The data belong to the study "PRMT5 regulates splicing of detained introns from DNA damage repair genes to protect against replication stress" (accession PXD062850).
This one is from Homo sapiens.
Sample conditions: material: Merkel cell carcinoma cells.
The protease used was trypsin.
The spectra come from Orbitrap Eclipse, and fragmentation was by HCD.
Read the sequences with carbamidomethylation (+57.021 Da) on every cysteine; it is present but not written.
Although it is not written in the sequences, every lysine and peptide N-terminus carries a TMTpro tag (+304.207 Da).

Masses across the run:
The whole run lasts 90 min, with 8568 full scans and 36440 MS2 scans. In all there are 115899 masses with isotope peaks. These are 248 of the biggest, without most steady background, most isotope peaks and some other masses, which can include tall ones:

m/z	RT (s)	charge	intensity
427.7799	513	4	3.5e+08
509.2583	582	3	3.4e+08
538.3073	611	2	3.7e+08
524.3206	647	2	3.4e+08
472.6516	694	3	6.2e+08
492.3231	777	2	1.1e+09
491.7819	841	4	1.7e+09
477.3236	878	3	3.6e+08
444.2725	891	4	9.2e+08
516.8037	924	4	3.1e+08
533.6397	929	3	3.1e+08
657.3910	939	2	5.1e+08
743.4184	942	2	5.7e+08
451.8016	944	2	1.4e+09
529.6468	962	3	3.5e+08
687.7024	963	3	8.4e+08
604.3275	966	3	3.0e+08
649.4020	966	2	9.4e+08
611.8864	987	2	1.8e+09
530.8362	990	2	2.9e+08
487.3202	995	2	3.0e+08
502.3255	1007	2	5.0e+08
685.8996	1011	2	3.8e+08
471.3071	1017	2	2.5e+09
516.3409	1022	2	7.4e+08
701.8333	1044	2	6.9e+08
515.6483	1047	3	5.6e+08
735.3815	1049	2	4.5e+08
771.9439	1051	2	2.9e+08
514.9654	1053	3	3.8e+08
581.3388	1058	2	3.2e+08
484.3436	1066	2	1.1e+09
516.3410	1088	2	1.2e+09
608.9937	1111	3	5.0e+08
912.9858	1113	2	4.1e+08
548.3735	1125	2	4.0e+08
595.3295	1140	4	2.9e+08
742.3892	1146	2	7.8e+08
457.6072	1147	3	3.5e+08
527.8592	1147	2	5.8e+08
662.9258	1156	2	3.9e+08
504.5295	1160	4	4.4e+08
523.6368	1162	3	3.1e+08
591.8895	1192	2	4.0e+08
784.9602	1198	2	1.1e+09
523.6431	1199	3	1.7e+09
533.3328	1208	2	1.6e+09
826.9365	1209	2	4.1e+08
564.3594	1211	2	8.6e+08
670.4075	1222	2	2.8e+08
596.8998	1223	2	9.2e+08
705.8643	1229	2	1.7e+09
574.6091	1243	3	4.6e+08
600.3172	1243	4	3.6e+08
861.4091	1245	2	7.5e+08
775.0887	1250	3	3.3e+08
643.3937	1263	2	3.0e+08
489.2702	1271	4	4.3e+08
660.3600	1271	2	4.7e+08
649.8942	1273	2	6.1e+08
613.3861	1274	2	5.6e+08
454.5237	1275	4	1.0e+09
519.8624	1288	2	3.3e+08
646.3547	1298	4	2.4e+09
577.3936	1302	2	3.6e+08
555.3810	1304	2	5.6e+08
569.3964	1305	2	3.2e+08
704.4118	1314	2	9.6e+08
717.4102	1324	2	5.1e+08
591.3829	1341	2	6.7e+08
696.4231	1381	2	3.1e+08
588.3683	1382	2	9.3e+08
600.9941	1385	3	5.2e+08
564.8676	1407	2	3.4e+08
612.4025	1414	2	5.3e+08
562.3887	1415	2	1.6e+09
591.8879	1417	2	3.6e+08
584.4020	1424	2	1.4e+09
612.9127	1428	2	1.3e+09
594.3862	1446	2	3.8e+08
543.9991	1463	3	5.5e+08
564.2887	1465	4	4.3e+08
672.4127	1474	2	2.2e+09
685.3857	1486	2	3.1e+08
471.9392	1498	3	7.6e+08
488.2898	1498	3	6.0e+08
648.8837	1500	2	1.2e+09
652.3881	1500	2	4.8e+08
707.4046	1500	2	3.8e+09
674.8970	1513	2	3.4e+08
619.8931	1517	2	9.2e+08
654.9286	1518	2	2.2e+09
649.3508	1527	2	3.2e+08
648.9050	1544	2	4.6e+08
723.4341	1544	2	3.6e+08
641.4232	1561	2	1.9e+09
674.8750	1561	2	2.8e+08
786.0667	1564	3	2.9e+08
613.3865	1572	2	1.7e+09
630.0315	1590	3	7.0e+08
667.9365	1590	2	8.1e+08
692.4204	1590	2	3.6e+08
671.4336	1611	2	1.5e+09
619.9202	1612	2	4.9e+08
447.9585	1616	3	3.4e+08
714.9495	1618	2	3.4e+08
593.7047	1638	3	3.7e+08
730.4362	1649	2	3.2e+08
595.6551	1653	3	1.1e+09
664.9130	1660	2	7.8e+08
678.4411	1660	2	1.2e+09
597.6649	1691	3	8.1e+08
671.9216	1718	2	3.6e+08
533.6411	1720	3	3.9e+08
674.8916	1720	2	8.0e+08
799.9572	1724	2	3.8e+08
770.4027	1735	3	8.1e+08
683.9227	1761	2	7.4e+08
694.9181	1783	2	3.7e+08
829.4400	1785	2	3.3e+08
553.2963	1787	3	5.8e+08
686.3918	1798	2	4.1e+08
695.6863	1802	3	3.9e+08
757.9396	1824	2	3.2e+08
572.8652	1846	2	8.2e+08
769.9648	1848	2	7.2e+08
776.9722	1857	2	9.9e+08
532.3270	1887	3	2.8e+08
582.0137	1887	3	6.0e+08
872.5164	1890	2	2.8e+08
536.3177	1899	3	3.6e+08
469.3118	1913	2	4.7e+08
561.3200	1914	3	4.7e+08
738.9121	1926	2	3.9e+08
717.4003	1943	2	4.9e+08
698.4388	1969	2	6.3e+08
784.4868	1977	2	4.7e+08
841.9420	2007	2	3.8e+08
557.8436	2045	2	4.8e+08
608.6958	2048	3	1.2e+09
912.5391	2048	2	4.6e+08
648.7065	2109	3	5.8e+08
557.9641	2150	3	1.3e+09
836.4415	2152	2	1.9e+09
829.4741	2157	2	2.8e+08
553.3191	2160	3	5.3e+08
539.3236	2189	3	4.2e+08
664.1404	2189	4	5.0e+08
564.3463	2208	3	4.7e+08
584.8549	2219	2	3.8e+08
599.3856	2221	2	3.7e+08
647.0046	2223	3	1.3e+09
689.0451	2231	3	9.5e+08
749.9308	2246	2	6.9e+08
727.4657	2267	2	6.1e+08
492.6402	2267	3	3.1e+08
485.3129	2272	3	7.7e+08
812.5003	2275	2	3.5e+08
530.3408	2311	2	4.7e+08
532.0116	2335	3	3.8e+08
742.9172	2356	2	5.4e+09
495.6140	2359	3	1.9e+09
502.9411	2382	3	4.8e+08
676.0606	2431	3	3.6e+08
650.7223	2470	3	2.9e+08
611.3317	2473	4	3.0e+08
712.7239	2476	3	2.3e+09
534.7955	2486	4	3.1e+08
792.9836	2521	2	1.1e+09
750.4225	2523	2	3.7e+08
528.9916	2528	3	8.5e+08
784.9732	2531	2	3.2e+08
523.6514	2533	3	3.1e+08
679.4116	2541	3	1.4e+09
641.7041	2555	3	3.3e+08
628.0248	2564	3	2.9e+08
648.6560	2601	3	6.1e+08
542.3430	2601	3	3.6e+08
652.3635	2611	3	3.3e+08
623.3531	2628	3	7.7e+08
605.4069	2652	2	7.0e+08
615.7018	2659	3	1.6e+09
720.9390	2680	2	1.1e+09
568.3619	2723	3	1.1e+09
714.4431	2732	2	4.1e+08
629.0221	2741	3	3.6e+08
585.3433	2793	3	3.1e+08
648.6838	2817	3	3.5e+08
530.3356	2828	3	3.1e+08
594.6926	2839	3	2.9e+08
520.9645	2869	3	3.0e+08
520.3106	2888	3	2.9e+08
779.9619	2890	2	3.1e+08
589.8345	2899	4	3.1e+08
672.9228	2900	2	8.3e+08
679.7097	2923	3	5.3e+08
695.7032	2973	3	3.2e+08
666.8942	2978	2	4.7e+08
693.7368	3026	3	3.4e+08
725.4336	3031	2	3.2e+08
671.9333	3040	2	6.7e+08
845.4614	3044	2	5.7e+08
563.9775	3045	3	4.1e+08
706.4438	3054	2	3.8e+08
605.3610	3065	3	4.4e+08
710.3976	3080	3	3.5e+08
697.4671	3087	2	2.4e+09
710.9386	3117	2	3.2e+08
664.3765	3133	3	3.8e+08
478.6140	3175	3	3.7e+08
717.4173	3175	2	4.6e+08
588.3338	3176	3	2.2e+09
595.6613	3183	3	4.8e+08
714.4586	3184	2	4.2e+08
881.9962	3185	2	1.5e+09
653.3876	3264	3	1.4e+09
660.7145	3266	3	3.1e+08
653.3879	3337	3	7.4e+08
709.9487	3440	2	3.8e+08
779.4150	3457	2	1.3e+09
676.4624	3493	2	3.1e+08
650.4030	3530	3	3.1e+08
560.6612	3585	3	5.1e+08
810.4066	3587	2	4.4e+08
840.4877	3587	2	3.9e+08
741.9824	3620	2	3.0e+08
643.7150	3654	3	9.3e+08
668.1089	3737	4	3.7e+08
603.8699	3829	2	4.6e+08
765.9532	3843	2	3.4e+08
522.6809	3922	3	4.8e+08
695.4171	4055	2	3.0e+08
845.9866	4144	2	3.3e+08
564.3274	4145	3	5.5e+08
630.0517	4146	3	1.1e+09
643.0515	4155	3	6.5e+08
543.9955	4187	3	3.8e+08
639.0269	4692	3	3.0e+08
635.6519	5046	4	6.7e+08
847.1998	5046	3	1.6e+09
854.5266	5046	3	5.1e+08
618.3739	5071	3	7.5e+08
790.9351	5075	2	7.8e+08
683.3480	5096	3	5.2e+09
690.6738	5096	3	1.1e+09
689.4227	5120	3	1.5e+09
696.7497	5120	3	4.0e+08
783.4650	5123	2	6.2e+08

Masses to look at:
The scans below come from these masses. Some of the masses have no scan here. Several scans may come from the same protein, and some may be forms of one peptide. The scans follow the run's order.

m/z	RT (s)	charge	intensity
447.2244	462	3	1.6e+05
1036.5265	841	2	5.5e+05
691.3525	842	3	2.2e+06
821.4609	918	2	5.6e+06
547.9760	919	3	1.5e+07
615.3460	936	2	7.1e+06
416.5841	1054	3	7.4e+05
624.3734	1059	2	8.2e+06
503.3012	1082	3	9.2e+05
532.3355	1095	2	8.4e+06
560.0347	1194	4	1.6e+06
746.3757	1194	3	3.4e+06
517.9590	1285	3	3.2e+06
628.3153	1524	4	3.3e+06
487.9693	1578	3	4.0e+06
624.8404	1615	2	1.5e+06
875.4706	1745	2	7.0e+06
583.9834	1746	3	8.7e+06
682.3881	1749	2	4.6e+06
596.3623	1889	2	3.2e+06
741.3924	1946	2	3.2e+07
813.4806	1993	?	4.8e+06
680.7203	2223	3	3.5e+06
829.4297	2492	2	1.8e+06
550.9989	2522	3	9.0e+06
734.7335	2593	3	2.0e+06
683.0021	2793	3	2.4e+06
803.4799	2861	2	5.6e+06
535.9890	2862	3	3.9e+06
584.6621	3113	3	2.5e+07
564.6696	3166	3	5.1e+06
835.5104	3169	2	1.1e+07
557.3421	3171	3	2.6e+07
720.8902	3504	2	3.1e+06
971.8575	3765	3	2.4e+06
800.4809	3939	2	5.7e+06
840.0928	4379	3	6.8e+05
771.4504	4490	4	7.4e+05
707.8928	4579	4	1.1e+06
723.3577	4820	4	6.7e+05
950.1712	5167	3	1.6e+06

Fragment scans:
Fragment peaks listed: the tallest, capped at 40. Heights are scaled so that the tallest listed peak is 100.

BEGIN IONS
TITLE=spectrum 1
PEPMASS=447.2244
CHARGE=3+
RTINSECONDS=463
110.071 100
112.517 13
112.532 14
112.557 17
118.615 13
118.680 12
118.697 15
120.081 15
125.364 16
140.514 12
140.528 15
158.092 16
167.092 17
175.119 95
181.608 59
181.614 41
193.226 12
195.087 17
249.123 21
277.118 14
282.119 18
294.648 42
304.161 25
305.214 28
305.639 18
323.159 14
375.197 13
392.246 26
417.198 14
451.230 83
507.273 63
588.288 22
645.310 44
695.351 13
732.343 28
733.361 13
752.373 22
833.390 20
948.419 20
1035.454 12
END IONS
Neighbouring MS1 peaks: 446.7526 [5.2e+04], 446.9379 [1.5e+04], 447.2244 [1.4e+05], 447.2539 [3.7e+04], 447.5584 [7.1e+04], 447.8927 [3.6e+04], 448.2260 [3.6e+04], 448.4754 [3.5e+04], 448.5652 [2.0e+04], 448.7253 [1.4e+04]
Rank 1: SDTSGHFER, probability 0.99
From: Annexin A7 (ANXA7, P20073)
Fragment assignments:
110.071  immonium H
120.081  immonium F
158.092  y1-NH3
167.092  int GH-CO
175.119  y1
195.087  int GH
249.123  int FE-CO
277.118  int FE
282.119  int SGH
294.648  y4++
304.161  y2
305.214  tag ion
323.159  y5++
392.246  b1
417.198  y7++
451.230  y3
507.273  b2
588.288  y4
645.310  y5
695.351  b4
732.343  y6
752.373  b5
833.390  y7
948.419  y8

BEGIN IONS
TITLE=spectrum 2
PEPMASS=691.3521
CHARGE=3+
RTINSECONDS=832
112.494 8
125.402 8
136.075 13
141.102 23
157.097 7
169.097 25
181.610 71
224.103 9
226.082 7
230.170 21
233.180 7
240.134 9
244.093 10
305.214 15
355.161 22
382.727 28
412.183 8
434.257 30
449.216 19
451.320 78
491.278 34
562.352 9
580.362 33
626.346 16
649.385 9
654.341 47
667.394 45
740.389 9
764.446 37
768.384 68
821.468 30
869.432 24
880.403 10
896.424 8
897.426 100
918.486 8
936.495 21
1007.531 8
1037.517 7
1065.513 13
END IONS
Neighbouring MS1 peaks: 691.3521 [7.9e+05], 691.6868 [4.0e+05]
Rank 1: EGYNEPAADGPSEK, probability 0.99
From: E3 ubiquitin-protein ligase UBR3 (UBR3, Q6ZT12)
Fragment assignments:
136.075  immonium Y
141.102  int PA-CO
169.097  int PA
226.082  int NE-H2O
240.134  int PAA
244.093  int NE
305.214  tag ion
355.161  int PAAD
382.727  y4++
412.183  int NEPA
434.257  b1
451.320  y1
491.278  b2
562.352  y2-H2O
580.362  y2
626.346  a3
649.385  y3-H2O
654.341  b3
667.394  y3
740.389  a4
764.446  y4
768.384  b4
821.468  y5
869.432  a5
880.403  b5-NH3
897.426  b5
918.486  y6-H2O
936.495  y6
1007.531  y7
1037.517  a7
1065.513  b7

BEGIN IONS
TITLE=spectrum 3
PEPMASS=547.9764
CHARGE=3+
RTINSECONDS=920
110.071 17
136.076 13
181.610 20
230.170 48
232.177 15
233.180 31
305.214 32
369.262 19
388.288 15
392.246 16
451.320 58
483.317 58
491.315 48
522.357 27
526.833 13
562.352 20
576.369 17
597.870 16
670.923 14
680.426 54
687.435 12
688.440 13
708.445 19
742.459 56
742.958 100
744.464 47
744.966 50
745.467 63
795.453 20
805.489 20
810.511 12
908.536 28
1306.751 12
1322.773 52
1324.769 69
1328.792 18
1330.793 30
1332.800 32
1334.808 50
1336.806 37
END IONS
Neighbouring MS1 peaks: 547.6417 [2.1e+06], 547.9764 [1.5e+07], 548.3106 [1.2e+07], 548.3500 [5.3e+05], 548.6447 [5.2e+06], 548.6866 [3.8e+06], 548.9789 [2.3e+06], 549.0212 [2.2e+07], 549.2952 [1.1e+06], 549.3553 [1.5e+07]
Rank 1: SVPVCESQK, probability 0.90
From: Chromosome alignment-maintaining phosphoprotein 1 (CHAMP1, Q96JM3)
Fragment assignments:
305.214  tag ion
392.246  b1
451.320  y1
491.315  b2
562.352  y2-NH3
687.435  b4
795.453  y4

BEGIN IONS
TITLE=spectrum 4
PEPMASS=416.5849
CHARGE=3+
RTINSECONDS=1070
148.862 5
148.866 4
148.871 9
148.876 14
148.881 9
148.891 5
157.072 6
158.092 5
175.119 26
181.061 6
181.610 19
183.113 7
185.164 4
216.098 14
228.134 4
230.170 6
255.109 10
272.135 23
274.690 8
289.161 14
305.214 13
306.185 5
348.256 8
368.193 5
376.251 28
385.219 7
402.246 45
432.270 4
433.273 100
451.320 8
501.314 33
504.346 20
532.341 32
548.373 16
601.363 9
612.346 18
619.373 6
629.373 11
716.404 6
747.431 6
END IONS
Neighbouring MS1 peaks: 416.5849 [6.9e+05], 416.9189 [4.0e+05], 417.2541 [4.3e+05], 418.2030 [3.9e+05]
Rank 1: AGVSQVLNR, probability 0.99
From: DNA-directed RNA polymerase II subunit RPB2 (POLR2B, P30876)
Fragment assignments:
158.092  y1-NH3
175.119  y1
216.098  int SQ
228.134  int QV
272.135  y2-NH3
289.161  y2
305.214  tag ion
348.256  a1
376.251  b1
385.219  y3-NH3
402.246  y3
433.273  b2
501.314  y4
504.346  a3
532.341  b3
601.363  b4-H2O
612.346  y5-NH3
619.373  b4
629.373  y5
716.404  y6
747.431  b5

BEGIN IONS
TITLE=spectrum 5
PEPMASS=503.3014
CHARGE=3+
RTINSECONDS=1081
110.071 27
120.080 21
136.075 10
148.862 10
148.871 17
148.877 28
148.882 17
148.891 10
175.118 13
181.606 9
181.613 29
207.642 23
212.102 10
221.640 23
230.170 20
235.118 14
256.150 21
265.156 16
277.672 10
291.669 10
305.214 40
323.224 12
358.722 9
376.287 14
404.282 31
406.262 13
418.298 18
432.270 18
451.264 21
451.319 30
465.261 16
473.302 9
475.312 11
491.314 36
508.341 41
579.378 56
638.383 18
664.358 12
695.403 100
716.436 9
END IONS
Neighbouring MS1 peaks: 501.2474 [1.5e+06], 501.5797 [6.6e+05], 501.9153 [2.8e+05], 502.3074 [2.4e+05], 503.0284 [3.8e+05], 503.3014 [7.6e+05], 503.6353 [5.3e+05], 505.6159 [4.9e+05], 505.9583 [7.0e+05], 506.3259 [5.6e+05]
Rank 1: VSFGPHAGK, probability 0.99
From: Large ribosomal subunit protein eL14 (RPL14, P50914)
Fragment assignments:
110.071  immonium H
120.080  immonium F
235.118  int PH
305.214  tag ion
358.722  y4++
376.287  a1
404.282  b1
451.319  y1
465.261  b6++
473.302  b2-H2O
491.314  b2
508.341  y2
579.378  y3
638.383  b3
695.403  b4
716.436  y4

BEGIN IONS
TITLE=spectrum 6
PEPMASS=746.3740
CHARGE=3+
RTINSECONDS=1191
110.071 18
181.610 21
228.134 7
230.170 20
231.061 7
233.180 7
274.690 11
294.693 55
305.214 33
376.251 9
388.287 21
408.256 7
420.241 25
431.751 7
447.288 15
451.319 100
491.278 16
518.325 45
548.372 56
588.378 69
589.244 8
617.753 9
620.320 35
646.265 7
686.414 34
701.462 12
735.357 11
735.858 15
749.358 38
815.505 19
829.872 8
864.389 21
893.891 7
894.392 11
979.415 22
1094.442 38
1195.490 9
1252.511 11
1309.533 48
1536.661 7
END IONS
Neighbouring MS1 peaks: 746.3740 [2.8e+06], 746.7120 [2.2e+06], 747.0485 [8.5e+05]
Rank 1: DAEEDDDTGGINLHK, probability 0.90
From: Probable ATP-dependent RNA helicase DDX10 (DDX10, Q13206)
Fragment assignments:
110.071  immonium H
228.134  int IN
231.061  int DD
294.693  y2++
305.214  tag ion
408.256  y4++
420.241  b1
451.319  y1
491.278  b2
588.378  y2
620.320  b3
701.462  y3
749.358  b4
815.505  y4
864.389  b5
979.415  b6
1094.442  b7
1195.490  b8
1252.511  b9
1309.533  b10
1536.661  b12

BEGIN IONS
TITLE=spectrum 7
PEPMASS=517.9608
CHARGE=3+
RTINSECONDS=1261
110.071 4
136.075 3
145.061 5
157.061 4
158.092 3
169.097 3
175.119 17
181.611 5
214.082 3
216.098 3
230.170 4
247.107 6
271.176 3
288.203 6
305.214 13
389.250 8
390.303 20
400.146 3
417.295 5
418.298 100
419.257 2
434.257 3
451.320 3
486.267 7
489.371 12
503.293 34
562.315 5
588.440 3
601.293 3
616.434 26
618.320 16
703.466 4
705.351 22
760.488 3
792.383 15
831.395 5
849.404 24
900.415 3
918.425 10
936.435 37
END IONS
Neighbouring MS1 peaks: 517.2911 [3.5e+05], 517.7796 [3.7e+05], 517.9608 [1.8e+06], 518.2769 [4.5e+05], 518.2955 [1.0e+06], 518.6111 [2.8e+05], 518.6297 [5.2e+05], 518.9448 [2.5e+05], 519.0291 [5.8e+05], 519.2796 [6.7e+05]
Rank 1: LVVSGSSDNTIR, probability 0.99
From: F-box/WD repeat-containing protein 11 (FBXW11, Q9UKB1) (or a close relative)
Fragment assignments:
145.061  int SG
158.092  y1-NH3
175.119  y1
216.098  int NT
271.176  y2-NH3
288.203  y2
305.214  tag ion
389.250  y3
390.303  a1
418.298  b1
486.267  y4-NH3
489.371  a2
503.293  y4
588.440  a3
601.293  y5-NH3
616.434  b3
618.320  y5
703.466  b4
705.351  y6
760.488  b5
792.383  y7
831.395  y8-H2O
849.404  y8
918.425  y9-H2O
936.435  y9

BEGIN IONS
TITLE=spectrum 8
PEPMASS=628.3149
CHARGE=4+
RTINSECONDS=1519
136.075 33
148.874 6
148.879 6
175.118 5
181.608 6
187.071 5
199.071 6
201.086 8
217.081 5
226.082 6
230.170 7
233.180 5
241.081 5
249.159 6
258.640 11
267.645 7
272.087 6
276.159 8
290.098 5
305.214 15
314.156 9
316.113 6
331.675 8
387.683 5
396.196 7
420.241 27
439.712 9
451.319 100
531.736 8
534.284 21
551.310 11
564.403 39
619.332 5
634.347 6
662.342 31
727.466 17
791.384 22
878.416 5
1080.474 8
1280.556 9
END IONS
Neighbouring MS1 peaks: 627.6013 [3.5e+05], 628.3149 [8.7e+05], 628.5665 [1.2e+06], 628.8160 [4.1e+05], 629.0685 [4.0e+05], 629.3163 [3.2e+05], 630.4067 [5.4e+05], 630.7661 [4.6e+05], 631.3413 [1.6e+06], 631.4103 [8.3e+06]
Rank 1: DNQESSDAELSSSEYIK, probability 0.99
From: Chromosome alignment-maintaining phosphoprotein 1 (CHAMP1, Q96JM3)
Fragment assignments:
136.075  immonium Y
187.071  int DA
199.071  int ES-H2O
201.086  int AE
217.081  int ES
272.087  int SSD-H2O
290.098  int SSD
305.214  tag ion
316.113  int DAE
420.241  b1
451.319  y1
534.284  b2
564.403  y2
634.347  a3
662.342  b3
727.466  y3
791.384  b4
878.416  b5
1080.474  b7
1280.556  b9

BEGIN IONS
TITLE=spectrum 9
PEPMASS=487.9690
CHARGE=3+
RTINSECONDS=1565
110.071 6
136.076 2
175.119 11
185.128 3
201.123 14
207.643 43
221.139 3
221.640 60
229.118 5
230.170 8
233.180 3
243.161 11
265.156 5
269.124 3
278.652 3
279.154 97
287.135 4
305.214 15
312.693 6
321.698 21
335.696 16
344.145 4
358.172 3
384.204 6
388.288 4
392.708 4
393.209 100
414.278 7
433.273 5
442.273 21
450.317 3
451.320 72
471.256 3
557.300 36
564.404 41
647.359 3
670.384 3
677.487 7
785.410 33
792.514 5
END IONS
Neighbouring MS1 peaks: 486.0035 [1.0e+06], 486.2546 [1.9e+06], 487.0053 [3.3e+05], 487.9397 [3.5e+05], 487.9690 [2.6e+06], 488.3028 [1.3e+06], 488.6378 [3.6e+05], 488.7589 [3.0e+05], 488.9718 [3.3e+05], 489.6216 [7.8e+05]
Rank 1: HDLDIIK, probability 0.99
From: Ran-binding protein 6 (RANBP6, O60518)
Fragment assignments:
110.071  immonium H
201.123  int DL-CO
221.640  b1++
229.118  int DL
279.154  b2++
305.214  tag ion
335.696  b3++
344.145  int DLD
384.204  b4-H2O++
393.209  b4++
414.278  a1
442.273  b1
451.320  y1
557.300  b2
564.404  y2
670.384  b3
677.487  y3
785.410  b4
792.514  y4

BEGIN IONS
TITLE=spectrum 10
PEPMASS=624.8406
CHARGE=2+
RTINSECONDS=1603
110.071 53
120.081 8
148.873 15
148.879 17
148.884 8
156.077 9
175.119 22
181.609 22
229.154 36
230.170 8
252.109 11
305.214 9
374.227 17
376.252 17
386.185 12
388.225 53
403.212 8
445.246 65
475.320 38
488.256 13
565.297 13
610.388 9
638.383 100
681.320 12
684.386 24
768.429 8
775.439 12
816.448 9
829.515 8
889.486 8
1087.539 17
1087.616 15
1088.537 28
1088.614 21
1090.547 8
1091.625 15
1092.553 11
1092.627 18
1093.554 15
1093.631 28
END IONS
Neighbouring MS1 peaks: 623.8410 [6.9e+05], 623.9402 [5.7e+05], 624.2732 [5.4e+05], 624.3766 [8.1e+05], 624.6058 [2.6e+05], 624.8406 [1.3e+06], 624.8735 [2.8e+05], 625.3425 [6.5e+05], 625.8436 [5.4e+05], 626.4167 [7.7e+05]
Rank 1: MEPLAPMR, probability 0.90
From: Transmembrane protein 181 (TMEM181, Q9P2C4)
Fragment assignments:
175.119  y1
305.214  tag ion
386.185  y3-NH3
403.212  y3
565.297  b2
684.386  y6
775.439  b4

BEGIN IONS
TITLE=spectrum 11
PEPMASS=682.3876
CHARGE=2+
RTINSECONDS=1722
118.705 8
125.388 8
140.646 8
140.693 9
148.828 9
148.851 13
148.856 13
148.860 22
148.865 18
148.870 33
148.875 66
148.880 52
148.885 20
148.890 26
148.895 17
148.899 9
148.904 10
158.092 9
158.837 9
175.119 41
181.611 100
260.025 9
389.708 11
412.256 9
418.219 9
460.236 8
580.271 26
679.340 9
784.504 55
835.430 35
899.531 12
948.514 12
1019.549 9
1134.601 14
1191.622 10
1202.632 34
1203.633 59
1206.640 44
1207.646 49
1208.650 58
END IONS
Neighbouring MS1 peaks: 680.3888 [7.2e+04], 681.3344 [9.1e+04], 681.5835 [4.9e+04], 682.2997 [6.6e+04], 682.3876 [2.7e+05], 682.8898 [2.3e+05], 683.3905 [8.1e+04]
Rank 1: CDVVGLAAVR, probability 0.99
From: Transmembrane protein 104 (TMEM104, Q8NE00)
Fragment assignments:
158.092  y1-NH3
175.119  y1
580.271  b2
679.340  b3
784.504  y8
835.430  b5
899.531  y9
948.514  b6
1019.549  b7

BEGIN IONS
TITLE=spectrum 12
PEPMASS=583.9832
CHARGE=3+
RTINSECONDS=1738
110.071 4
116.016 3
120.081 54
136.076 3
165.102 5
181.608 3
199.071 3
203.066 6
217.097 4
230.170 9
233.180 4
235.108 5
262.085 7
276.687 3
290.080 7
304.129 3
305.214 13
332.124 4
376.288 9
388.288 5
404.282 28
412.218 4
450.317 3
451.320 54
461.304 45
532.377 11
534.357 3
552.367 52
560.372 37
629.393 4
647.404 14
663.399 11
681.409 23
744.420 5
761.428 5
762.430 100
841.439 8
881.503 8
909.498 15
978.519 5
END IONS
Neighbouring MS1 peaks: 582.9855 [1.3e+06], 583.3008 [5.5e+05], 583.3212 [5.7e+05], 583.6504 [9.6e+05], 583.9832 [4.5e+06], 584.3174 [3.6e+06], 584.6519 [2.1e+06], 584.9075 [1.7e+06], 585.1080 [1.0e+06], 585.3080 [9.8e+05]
Rank 1: VGVSDFCETK, probability 0.99
From: DNA-directed RNA polymerase II subunit RPB2 (POLR2B, P30876)
Fragment assignments:
120.081  immonium F
203.066  int SD
262.085  int CE-CO
276.687  y2++
290.080  int CE
305.214  tag ion
376.288  a1
404.282  b1
412.218  y4-H2O++
451.320  y1
461.304  b2
532.377  a3
534.357  y2-H2O
552.367  y2
560.372  b3
629.393  b4-H2O
647.404  b4
663.399  y3-H2O
681.409  y3
744.420  b5-H2O
762.430  b5
841.439  y4
881.503  a6
909.498  b6

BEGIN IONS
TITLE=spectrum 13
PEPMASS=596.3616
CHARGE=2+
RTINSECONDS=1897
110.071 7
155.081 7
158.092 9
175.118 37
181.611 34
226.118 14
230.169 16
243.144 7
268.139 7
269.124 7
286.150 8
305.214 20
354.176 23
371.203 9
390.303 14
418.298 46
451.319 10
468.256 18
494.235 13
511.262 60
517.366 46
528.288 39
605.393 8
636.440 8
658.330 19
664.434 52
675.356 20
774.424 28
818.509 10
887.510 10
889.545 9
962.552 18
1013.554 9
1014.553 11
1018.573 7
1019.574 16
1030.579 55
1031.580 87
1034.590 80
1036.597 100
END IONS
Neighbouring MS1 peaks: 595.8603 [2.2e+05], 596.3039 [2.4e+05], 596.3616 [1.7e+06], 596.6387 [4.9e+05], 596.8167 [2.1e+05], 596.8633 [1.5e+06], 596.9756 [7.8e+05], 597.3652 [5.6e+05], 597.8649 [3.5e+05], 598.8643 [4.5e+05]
Rank 1: LVFPGAQR, probability 0.99
From: U3 small nucleolar ribonucleoprotein protein IMP4 (IMP4, Q96G21)
Fragment assignments:
155.081  int PG
158.092  y1-NH3
175.118  y1
226.118  int PGA
286.150  y2-NH3
305.214  tag ion
354.176  int PGAQ
390.303  a1
418.298  b1
511.262  y5-NH3
517.366  b2
528.288  y5
636.440  a3
658.330  y6-NH3
664.434  b3
675.356  y6
774.424  y7
818.509  b5
889.545  b6

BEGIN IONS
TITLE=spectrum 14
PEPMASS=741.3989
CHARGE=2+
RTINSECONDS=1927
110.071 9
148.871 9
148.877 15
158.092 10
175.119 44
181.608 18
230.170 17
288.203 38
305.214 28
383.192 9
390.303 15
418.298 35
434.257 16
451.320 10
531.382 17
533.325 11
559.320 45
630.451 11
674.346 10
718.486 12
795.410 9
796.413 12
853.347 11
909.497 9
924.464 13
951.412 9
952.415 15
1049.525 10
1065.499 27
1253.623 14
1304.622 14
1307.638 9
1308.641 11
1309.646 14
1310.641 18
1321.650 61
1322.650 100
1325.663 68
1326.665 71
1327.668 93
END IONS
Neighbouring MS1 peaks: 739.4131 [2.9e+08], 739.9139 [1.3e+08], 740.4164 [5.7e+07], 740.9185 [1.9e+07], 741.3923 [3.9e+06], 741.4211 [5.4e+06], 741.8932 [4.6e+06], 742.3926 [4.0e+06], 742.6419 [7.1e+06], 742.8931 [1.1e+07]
Rank 1: LLVSMCQGNR, probability 0.90
From: Annexin A7 (ANXA7, P20073)
Fragment assignments:
158.092  y1-NH3
175.119  y1
305.214  tag ion
390.303  a1
418.298  b1
531.382  b2
630.451  b3
951.412  y8

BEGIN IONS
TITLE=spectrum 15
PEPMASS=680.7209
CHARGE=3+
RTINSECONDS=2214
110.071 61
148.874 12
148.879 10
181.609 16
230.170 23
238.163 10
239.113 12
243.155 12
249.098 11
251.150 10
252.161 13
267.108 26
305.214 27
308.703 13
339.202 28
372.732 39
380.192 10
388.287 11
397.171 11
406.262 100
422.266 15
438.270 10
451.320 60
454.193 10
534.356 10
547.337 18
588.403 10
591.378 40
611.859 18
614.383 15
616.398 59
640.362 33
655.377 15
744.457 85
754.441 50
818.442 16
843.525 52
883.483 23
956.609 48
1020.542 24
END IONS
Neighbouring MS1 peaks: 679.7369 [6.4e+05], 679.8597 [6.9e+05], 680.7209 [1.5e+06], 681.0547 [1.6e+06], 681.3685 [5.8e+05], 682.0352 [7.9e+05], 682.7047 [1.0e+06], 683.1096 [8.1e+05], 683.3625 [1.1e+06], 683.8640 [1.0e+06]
Rank 1: TPIQVLHEYGM(+15.99)K, probability 0.99
From: Interferon-inducible double-stranded RNA-dependent protein kinase activator A (PRKRA, O75569)
Fragment assignments:
110.071  immonium H
239.113  int HE-CO
249.098  int HE-H2O
251.150  int LH
267.108  int HE
305.214  tag ion
339.202  int PIQ
380.192  int LHE
406.262  b1
438.270  int PIQV
451.320  y1
534.356  y2-CH4SO
547.337  b7++
588.403  a3
591.378  y3-CH4SO
611.859  b8++
616.398  b3
655.377  y3
744.457  b4
754.441  y4-CH4SO
818.442  y4
843.525  b5
883.483  y5-CH4SO
956.609  b6
1020.542  y6-CH4SO

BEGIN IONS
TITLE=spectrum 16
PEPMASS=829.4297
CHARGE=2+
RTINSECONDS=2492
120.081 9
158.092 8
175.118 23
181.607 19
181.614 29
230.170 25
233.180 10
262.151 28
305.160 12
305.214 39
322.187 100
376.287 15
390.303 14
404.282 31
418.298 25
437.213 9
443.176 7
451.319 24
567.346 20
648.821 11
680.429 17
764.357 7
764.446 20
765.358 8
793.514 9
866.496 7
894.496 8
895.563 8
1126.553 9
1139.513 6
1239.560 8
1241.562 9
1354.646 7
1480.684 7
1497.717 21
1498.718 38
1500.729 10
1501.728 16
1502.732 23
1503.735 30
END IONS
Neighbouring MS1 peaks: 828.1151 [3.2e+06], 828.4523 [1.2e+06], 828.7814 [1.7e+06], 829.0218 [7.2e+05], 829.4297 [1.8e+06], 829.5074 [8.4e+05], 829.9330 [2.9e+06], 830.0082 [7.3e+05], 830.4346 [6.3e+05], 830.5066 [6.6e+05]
Rank 1: LTFNNPTEDFR, probability 0.99
From: Protein AF-9 (MLLT3, P42568)
Fragment assignments:
120.081  immonium F
158.092  y1-NH3
175.118  y1
305.160  y2-NH3
305.214  tag ion
322.187  y2
390.303  a1
418.298  b1
437.213  y3
443.176  int PTED
764.357  y6
894.496  b5
1139.513  y9

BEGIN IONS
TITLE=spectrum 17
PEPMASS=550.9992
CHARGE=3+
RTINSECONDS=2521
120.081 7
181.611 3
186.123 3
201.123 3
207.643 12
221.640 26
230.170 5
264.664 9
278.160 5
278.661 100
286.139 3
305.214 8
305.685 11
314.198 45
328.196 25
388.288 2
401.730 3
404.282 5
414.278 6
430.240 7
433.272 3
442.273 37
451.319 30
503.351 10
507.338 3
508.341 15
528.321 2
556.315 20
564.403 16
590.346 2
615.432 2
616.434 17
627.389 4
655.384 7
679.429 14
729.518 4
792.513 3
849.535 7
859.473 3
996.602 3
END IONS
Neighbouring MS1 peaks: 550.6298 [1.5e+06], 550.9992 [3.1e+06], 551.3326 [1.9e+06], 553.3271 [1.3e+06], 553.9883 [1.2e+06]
Rank 1: HNVFGLDLK, probability 0.99
From: Probable ATP-dependent RNA helicase DDX10 (DDX10, Q13206)
Fragment assignments:
120.081  immonium F
221.640  b1++
278.661  b2++
286.139  int GLD
305.214  tag ion
328.196  b3++
401.730  b4++
414.278  a1
430.240  b5++
442.273  b1
451.319  y1
528.321  a2
556.315  b2
564.403  y2
627.389  a3
655.384  b3
679.429  y3
792.513  y4
849.535  y5
859.473  b5
996.602  y6

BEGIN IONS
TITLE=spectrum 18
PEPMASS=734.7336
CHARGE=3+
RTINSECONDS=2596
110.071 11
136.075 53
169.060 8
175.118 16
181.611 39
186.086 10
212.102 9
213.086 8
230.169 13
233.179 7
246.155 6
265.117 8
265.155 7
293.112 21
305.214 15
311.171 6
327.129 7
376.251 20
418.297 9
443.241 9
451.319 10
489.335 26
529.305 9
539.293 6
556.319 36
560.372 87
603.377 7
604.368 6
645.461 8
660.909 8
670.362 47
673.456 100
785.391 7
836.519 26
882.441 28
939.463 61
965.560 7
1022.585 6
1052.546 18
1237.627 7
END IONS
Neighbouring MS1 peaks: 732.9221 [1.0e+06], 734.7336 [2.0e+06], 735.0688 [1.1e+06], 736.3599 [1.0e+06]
Rank 1: ALAIYEGQLGPDNPNVAR, probability 0.99
From: Kinesin light chain 4 (KLC4, Q9NSK0)
Fragment assignments:
136.075  immonium Y
175.118  y1
186.086  int GQ
212.102  int NP
213.086  int PD
246.155  y2
265.117  int YE-CO
293.112  int YE
305.214  tag ion
311.171  int PNV
327.129  int PDN
376.251  b1
489.335  b2
539.293  y5-NH3
556.319  y5
560.372  b3
645.461  a4
670.362  y6
673.456  b4
785.391  y7
836.519  b5
882.441  y8
939.463  y9
965.560  b6
1022.585  b7
1052.546  y10
1237.627  y12

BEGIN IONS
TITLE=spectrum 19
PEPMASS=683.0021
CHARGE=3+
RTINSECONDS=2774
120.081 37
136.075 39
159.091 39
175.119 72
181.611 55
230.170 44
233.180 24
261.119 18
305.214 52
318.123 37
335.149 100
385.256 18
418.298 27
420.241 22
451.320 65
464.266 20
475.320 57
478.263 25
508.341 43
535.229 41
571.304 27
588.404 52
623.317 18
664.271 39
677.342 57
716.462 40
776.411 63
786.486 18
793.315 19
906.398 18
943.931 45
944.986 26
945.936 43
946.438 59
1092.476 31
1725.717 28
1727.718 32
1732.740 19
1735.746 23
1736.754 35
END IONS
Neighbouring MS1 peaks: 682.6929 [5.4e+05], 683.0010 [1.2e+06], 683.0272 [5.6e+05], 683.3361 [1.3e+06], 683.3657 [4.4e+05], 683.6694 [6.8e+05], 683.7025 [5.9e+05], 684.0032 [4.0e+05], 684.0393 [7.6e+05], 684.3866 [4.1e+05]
Rank 1: none found

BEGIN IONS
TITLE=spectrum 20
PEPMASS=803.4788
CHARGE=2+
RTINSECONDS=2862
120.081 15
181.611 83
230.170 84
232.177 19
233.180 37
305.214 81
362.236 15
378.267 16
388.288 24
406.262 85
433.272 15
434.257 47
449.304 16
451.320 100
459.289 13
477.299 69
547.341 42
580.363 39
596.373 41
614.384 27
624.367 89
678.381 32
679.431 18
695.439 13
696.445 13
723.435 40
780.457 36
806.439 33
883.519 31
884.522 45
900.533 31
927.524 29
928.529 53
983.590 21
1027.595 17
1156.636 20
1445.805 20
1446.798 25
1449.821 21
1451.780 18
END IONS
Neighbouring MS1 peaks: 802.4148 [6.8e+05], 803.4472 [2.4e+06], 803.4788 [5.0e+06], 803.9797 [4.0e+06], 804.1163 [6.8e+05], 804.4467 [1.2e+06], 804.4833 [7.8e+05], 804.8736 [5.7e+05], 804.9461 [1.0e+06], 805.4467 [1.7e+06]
Rank 1: TAFVGFVEK, probability 0.99
From: Transcription factor COE1 (EBF1, Q9UH73)
Fragment assignments:
120.081  immonium F
305.214  tag ion
378.267  a1
406.262  b1
449.304  a2
451.320  y1
459.289  b2-H2O
477.299  b2
580.363  y2
596.373  a3
624.367  b3
679.431  y3
695.439  a4
723.435  b4
780.457  b5
883.519  y5
927.524  b6

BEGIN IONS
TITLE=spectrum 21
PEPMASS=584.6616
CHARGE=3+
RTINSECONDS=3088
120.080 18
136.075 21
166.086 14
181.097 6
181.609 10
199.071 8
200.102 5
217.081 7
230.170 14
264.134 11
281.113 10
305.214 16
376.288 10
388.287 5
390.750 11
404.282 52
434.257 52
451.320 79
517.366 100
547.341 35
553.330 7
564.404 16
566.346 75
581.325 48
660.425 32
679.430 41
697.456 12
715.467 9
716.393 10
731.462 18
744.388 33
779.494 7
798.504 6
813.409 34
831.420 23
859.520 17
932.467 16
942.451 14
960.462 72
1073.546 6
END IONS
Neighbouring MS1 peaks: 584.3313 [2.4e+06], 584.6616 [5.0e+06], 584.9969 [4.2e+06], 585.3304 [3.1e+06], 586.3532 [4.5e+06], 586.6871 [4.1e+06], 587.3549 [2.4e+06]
Rank 1: EFYSEILDK, probability 0.99
From: Large ribosomal subunit protein bL28m (MRPL28, Q13084)
Fragment assignments:
120.080  immonium F
136.075  immonium Y
199.071  int SE-H2O
217.081  int SE
305.214  tag ion
434.257  b1
451.320  y1
553.330  a2
566.346  y2
581.325  b2
679.430  y3
716.393  a3
744.388  b3
813.409  b4-H2O
831.420  b4
932.467  a5
942.451  b5-H2O
960.462  b5
1073.546  b6

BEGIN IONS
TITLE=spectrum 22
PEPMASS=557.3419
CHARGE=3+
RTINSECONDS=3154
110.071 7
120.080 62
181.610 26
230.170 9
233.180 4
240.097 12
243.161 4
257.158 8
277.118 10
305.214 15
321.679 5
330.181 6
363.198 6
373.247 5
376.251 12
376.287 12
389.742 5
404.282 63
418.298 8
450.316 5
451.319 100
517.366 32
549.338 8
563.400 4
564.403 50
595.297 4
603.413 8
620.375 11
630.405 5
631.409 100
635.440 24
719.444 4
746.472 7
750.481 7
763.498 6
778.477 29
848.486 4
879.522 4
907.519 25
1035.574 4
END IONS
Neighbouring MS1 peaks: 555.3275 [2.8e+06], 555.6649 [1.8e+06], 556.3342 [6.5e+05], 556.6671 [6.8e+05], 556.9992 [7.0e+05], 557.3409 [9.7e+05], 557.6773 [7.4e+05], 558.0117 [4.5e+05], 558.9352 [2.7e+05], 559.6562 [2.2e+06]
Rank 1: VLNFEQAIK, probability 0.99
From: N-alpha-acetyltransferase 35, NatC auxiliary subunit (NAA35, Q5VZE5)
Fragment assignments:
120.080  immonium F
277.118  int FE
305.214  tag ion
376.287  a1
404.282  b1
451.319  y1
517.366  b2
564.403  y2
603.413  a3
631.409  b3
635.440  y3
746.472  y4-NH3
750.481  a4
763.498  y4
778.477  b4
879.522  a5
907.519  b5
1035.574  b6

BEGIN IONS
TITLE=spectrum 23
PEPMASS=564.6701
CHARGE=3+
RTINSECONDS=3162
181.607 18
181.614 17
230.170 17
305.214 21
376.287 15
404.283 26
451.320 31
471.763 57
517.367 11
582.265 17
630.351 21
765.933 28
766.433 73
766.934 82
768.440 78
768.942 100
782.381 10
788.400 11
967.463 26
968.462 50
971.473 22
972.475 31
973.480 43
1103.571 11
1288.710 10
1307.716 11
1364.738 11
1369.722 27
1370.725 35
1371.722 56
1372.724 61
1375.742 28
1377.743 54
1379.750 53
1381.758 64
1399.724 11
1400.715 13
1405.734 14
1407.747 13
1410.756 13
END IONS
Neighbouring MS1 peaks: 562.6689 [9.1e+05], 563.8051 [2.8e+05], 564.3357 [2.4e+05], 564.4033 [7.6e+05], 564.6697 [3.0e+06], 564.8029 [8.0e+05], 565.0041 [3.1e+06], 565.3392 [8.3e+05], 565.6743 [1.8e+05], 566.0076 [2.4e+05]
Rank 1: unknown

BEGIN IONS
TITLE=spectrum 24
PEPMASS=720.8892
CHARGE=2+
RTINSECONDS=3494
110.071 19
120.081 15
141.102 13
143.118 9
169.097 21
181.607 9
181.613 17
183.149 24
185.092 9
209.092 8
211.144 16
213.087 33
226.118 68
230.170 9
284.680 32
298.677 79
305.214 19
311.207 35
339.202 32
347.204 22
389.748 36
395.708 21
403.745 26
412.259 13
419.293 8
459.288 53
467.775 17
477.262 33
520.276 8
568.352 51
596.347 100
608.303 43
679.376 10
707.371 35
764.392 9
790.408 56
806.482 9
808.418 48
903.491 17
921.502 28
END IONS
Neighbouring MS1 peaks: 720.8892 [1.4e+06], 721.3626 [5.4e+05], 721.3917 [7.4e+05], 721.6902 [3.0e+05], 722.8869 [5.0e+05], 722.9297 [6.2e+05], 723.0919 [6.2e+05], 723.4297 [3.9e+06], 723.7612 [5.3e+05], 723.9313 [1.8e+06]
Rank 1: GDMVTLPAGIY, probability 0.99
From: Acireductone dioxygenase (ADI1, Q9BV57)
Fragment assignments:
226.118  int PAG
305.214  tag ion
339.202  int LPAG
477.262  b2
520.276  y5
608.303  b3
679.376  a4
707.371  b4
790.408  b5-H2O
808.418  b5
903.491  b6-H2O
921.502  b6

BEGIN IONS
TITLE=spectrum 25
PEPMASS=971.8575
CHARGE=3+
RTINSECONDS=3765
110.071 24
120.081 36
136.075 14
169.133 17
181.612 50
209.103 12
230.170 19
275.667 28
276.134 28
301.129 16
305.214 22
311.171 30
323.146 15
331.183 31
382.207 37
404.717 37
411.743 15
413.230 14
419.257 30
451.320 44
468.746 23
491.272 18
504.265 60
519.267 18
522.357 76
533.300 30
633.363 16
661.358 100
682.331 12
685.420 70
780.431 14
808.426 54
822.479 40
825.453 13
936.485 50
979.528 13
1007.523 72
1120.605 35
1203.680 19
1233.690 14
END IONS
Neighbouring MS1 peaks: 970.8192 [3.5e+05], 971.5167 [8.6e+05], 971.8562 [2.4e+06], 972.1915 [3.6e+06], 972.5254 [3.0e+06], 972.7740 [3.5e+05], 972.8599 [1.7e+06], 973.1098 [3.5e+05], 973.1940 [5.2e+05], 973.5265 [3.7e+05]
Rank 1: NNQFQALLQYADPVNAHYAK, probability 0.99
From: Polypyrimidine tract-binding protein 3 (PTBP3, O95758)
Fragment assignments:
110.071  immonium H
120.081  immonium F
136.075  immonium Y
209.103  int AH
276.134  int QF
301.129  int HY
305.214  tag ion
311.171  int PVN
323.146  int NAH
382.207  int PVNA
411.743  y4++
419.257  b1
451.320  y1
519.267  int PVNAH
522.357  y2
533.300  b2
633.363  a3
661.358  b3
682.331  int PVNAHY
685.420  y3
780.431  a4
808.426  b4
822.479  y4
936.485  b5
979.528  a6
1007.523  b6
1120.605  b7
1203.680  y8
1233.690  b8

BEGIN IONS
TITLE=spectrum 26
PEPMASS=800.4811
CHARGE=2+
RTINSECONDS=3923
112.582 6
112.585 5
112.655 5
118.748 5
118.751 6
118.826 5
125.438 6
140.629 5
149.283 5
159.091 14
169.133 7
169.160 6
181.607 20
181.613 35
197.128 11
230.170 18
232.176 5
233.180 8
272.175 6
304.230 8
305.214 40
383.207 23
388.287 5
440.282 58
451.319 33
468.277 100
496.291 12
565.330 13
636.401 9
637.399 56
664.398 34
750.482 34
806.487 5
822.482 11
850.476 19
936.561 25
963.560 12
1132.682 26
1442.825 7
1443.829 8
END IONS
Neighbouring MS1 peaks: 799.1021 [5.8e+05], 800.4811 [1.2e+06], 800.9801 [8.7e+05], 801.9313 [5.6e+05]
Rank 1: YPVWLWK, probability 0.99
From: Large ribosomal subunit protein bL28m (MRPL28, Q13084)
Fragment assignments:
159.091  immonium W
169.133  int PV-CO
197.128  int PV
305.214  tag ion
383.207  int PVW
440.282  a1
451.319  y1
468.277  b1
496.291  int PVWL
565.330  b2
636.401  a3
637.399  y2
664.398  b3
750.482  y3
822.482  a4
850.476  b4
936.561  y4
963.560  b5
1132.682  y6

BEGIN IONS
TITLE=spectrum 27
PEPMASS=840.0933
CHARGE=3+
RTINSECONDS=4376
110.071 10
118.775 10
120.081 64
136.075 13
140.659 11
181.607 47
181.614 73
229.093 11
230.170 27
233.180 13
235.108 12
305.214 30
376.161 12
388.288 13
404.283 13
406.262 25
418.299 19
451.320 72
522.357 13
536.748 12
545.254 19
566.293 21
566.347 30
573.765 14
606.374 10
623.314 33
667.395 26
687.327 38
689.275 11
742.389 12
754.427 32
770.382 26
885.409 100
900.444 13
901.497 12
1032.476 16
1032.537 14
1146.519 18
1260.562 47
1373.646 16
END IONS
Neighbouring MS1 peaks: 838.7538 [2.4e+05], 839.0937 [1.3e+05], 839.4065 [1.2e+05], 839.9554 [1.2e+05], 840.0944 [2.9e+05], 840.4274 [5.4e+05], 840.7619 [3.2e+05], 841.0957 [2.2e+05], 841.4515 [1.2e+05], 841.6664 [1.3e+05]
Rank 1: TCGFDFGGNIIMFSTDK, probability 0.99
From: Eukaryotic translation initiation factor 3 subunit I (EIF3I, Q13347)
Fragment assignments:
120.081  immonium F
229.093  int GGN
235.108  int FS
305.214  tag ion
376.161  int FGGN
406.262  b1
451.320  y1
566.293  b2
566.347  y2
623.314  b3
667.395  y3
742.389  a4
754.427  y4
770.382  b4
885.409  b5
901.497  y5
1032.476  b6
1032.537  y6
1146.519  b8
1260.562  b9
1373.646  b10

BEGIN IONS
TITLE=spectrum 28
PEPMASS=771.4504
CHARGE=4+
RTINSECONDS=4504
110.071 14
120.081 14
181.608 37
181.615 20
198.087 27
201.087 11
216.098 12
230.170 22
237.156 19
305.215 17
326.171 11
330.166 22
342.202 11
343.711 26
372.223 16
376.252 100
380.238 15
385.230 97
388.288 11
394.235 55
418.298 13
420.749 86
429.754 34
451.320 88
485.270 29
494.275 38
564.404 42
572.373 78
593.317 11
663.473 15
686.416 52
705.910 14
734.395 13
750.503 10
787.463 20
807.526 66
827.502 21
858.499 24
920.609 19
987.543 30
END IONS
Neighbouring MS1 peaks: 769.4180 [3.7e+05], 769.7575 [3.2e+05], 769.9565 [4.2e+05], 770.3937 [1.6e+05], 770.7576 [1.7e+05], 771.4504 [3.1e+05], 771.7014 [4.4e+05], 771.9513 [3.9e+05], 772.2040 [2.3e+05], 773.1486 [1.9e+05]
Rank 1: APVNTAELTDLLIQQNHIGSVIK, probability 0.99
From: BRCA2 and CDKN1A-interacting protein (BCCIP, Q9P287)
Fragment assignments:
110.071  immonium H
198.087  int NT-H2O
201.087  int AE
216.098  int NT
305.215  tag ion
330.166  int LTD
342.202  int DLL
376.252  b1
451.320  y1
564.404  y2
572.373  b3
663.473  y3
686.416  b4
705.910  y10-NH3++
750.503  y4
787.463  b5
807.526  y5
827.502  y12++
858.499  b6
920.609  y6
987.543  b7

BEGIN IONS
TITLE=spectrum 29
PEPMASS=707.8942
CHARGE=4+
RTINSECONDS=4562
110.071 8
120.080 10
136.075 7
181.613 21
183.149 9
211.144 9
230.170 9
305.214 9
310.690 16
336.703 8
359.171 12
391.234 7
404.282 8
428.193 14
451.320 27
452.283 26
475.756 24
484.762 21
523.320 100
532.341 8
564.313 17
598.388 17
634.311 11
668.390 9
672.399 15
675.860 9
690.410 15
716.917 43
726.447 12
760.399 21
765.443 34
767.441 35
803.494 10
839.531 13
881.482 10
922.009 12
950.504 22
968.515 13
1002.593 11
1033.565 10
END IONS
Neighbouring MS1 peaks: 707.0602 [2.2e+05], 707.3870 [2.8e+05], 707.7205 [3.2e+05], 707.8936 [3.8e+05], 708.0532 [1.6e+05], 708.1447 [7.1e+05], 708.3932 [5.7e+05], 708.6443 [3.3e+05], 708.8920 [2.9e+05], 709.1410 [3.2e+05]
Rank 1: FAPFNSVMTPPPVHYLQFK, probability 0.99
From: N-alpha-acetyltransferase 35, NatC auxiliary subunit (NAA35, Q5VZE5)
Fragment assignments:
110.071  immonium H
120.080  immonium F
136.075  immonium Y
305.214  tag ion
359.171  int PFN
391.234  int PPPV
451.320  y1
452.283  b1
523.320  b2
598.388  y2
668.390  y8++
716.917  y9++
726.447  y3
765.443  y10++
767.441  b4
839.531  y4
881.482  b5
922.009  y13-H2O++
950.504  b6-H2O
968.515  b6
1002.593  y5

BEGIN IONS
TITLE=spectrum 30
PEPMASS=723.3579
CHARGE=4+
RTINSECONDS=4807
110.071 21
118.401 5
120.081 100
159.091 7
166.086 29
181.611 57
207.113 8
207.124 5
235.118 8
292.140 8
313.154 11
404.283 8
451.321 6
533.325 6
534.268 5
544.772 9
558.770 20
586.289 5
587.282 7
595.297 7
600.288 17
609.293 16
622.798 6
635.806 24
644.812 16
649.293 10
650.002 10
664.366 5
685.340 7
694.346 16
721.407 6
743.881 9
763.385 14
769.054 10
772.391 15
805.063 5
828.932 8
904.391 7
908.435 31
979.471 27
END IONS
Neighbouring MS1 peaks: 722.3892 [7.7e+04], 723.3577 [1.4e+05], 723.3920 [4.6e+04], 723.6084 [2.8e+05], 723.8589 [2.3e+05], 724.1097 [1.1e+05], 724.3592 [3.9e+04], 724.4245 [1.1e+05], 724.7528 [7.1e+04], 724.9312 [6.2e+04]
Rank 1: VEMEDAHTAVVGIPHGLEDWSFF, probability 0.99
From: Protein phosphatase 1B (PPM1B, O75688)
Fragment assignments:
110.071  immonium H
120.081  immonium F
159.091  immonium W
166.086  y1
207.124  int PH-CO
235.118  int PH
292.140  int PHG
313.154  y2
404.283  b1
533.325  b2
534.268  int PHGLE
558.770  b7++
600.288  b8-H2O++
609.293  b8++
635.806  b9-H2O++
644.812  b9++
649.293  int PHGLED
650.002  b16+++
664.366  b3
685.340  b10-H2O++
694.346  b10++
743.881  b11++
763.385  b12-H2O++
769.054  b19+++
772.391  b12++
828.932  b13++
908.435  b5
979.471  b6

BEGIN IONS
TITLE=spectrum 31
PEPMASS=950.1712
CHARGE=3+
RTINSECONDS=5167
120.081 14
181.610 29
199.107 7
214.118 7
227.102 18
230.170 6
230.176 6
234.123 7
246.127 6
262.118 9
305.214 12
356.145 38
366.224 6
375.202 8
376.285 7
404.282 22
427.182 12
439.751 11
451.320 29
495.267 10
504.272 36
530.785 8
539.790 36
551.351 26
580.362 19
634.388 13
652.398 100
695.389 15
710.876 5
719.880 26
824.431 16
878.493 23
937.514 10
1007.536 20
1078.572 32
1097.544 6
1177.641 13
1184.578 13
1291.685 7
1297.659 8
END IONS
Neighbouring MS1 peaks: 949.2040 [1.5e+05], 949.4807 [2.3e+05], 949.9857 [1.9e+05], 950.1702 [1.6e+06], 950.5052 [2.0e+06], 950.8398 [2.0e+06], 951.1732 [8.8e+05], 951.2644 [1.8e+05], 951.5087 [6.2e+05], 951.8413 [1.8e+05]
Rank 1: VFTPEEAVNFILSCLEDEK, probability 0.99
From: Integrin-linked kinase-associated serine/threonine phosphatase 2C (ILKAP, Q9H0C8)
Fragment assignments:
120.081  immonium F
199.107  int TP
214.118  int VN
227.102  int PE
234.123  int NF-CO
262.118  int NF
305.214  tag ion
356.145  int PEE
375.202  int NFI
376.285  a1
404.282  b1
427.182  int PEEA
451.320  y1
551.351  b2
580.362  y2
634.388  b3-H2O
652.398  b3
695.389  y3
824.431  y4
878.493  b5
937.514  y5
1007.536  b6
1078.572  b7
1097.544  y6
1177.641  b8
1184.578  y7
1291.685  b9
1297.659  y8

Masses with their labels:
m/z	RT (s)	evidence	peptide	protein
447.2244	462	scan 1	SDTSGHFER	ANXA7
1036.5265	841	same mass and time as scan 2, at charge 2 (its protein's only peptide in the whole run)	EGYNEPAADGPSEK	UBR3 (rests on one peptide)
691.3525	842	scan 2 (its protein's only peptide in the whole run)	EGYNEPAADGPSEK	UBR3 (rests on one peptide)
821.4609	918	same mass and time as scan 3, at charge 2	SVPVCESQK	CHAMP1
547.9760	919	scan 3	SVPVCESQK	CHAMP1
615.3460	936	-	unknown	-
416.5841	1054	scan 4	AGVSQVLNR	POLR2B
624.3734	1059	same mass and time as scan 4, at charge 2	AGVSQVLNR	POLR2B
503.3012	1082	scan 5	VSFGPHAGK	RPL14
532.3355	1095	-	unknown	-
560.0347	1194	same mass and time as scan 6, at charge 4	DAEEDDDTGGINLHK	DDX10
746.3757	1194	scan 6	DAEEDDDTGGINLHK	DDX10
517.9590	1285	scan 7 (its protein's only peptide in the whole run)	LVVSGSSDNTIR	FBXW11 (or a close relative) (rests on one peptide)
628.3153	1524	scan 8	DNQESSDAELSSSEYIK	CHAMP1
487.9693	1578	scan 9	HDLDIIK	RANBP6
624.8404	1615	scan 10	MEPLAPMR	TMEM181
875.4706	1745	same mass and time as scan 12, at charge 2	VGVSDFCETK	POLR2B
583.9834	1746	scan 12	VGVSDFCETK	POLR2B
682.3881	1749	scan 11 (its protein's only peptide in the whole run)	CDVVGLAAVR	TMEM104 (rests on one peptide)
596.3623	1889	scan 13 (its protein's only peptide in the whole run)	LVFPGAQR	IMP4 (rests on one peptide)
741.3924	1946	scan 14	LLVSMCQGNR	ANXA7
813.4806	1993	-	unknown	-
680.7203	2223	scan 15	TPIQVLHEYGM(+15.99)K	PRKRA
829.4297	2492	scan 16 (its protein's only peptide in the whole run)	LTFNNPTEDFR	MLLT3 (rests on one peptide)
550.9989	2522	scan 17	HNVFGLDLK	DDX10
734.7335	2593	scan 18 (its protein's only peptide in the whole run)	ALAIYEGQLGPDNPNVAR	KLC4 (rests on one peptide)
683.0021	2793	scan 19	unknown	-
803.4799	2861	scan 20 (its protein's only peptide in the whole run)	TAFVGFVEK	EBF1 (rests on one peptide)
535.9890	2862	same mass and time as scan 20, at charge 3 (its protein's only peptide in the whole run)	TAFVGFVEK	EBF1 (rests on one peptide)
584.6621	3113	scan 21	EFYSEILDK	MRPL28
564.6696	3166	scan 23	unknown	-
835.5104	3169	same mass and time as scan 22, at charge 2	VLNFEQAIK	NAA35
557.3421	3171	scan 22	VLNFEQAIK	NAA35
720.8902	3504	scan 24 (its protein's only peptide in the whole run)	GDMVTLPAGIY	ADI1 (rests on one peptide)
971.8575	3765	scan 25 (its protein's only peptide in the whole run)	NNQFQALLQYADPVNAHYAK	PTBP3 (rests on one peptide)
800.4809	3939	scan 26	YPVWLWK	MRPL28
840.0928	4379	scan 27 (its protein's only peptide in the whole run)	TCGFDFGGNIIMFSTDK	EIF3I (rests on one peptide)
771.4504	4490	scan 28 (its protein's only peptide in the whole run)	APVNTAELTDLLIQQNHIGSVIK	BCCIP (rests on one peptide)
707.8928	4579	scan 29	FAPFNSVMTPPPVHYLQFK	NAA35
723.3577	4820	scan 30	VEMEDAHTAVVGIPHGLEDWSFF	PPM1B
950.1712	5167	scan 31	VFTPEEAVNFILSCLEDEK	ILKAP

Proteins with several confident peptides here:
- Scans 1 and 14: 2 peptides of Annexin A7 (ANXA7, P20073). These scans cover residues 313-331 of its 488 residues.
- Scans 3 and 8: 2 peptides of Chromosome alignment-maintaining phosphoprotein 1 (CHAMP1, Q96JM3). These scans cover residues 190-198 and 622-638 of its 812 residues.
- Scans 4 and 12: 2 peptides of DNA-directed RNA polymerase II subunit RPB2 (POLR2B, P30876). These scans cover residues 351-360 and 464-472 of its 1174 residues.
- Scans 6 and 17: 2 peptides of Probable ATP-dependent RNA helicase DDX10 (DDX10, Q13206). These scans cover residues 641-649 and 710-724 of its 875 residues.
- Scans 21 and 26: 2 peptides of Large ribosomal subunit protein bL28m (MRPL28, Q13084). These scans cover residues 6-12 and 113-121 of its 256 residues.
- Scans 22 and 29: 2 peptides of N-alpha-acetyltransferase 35, NatC auxiliary subunit (NAA35, Q5VZE5). These scans cover residues 83-91 and 620-638 of its 725 residues.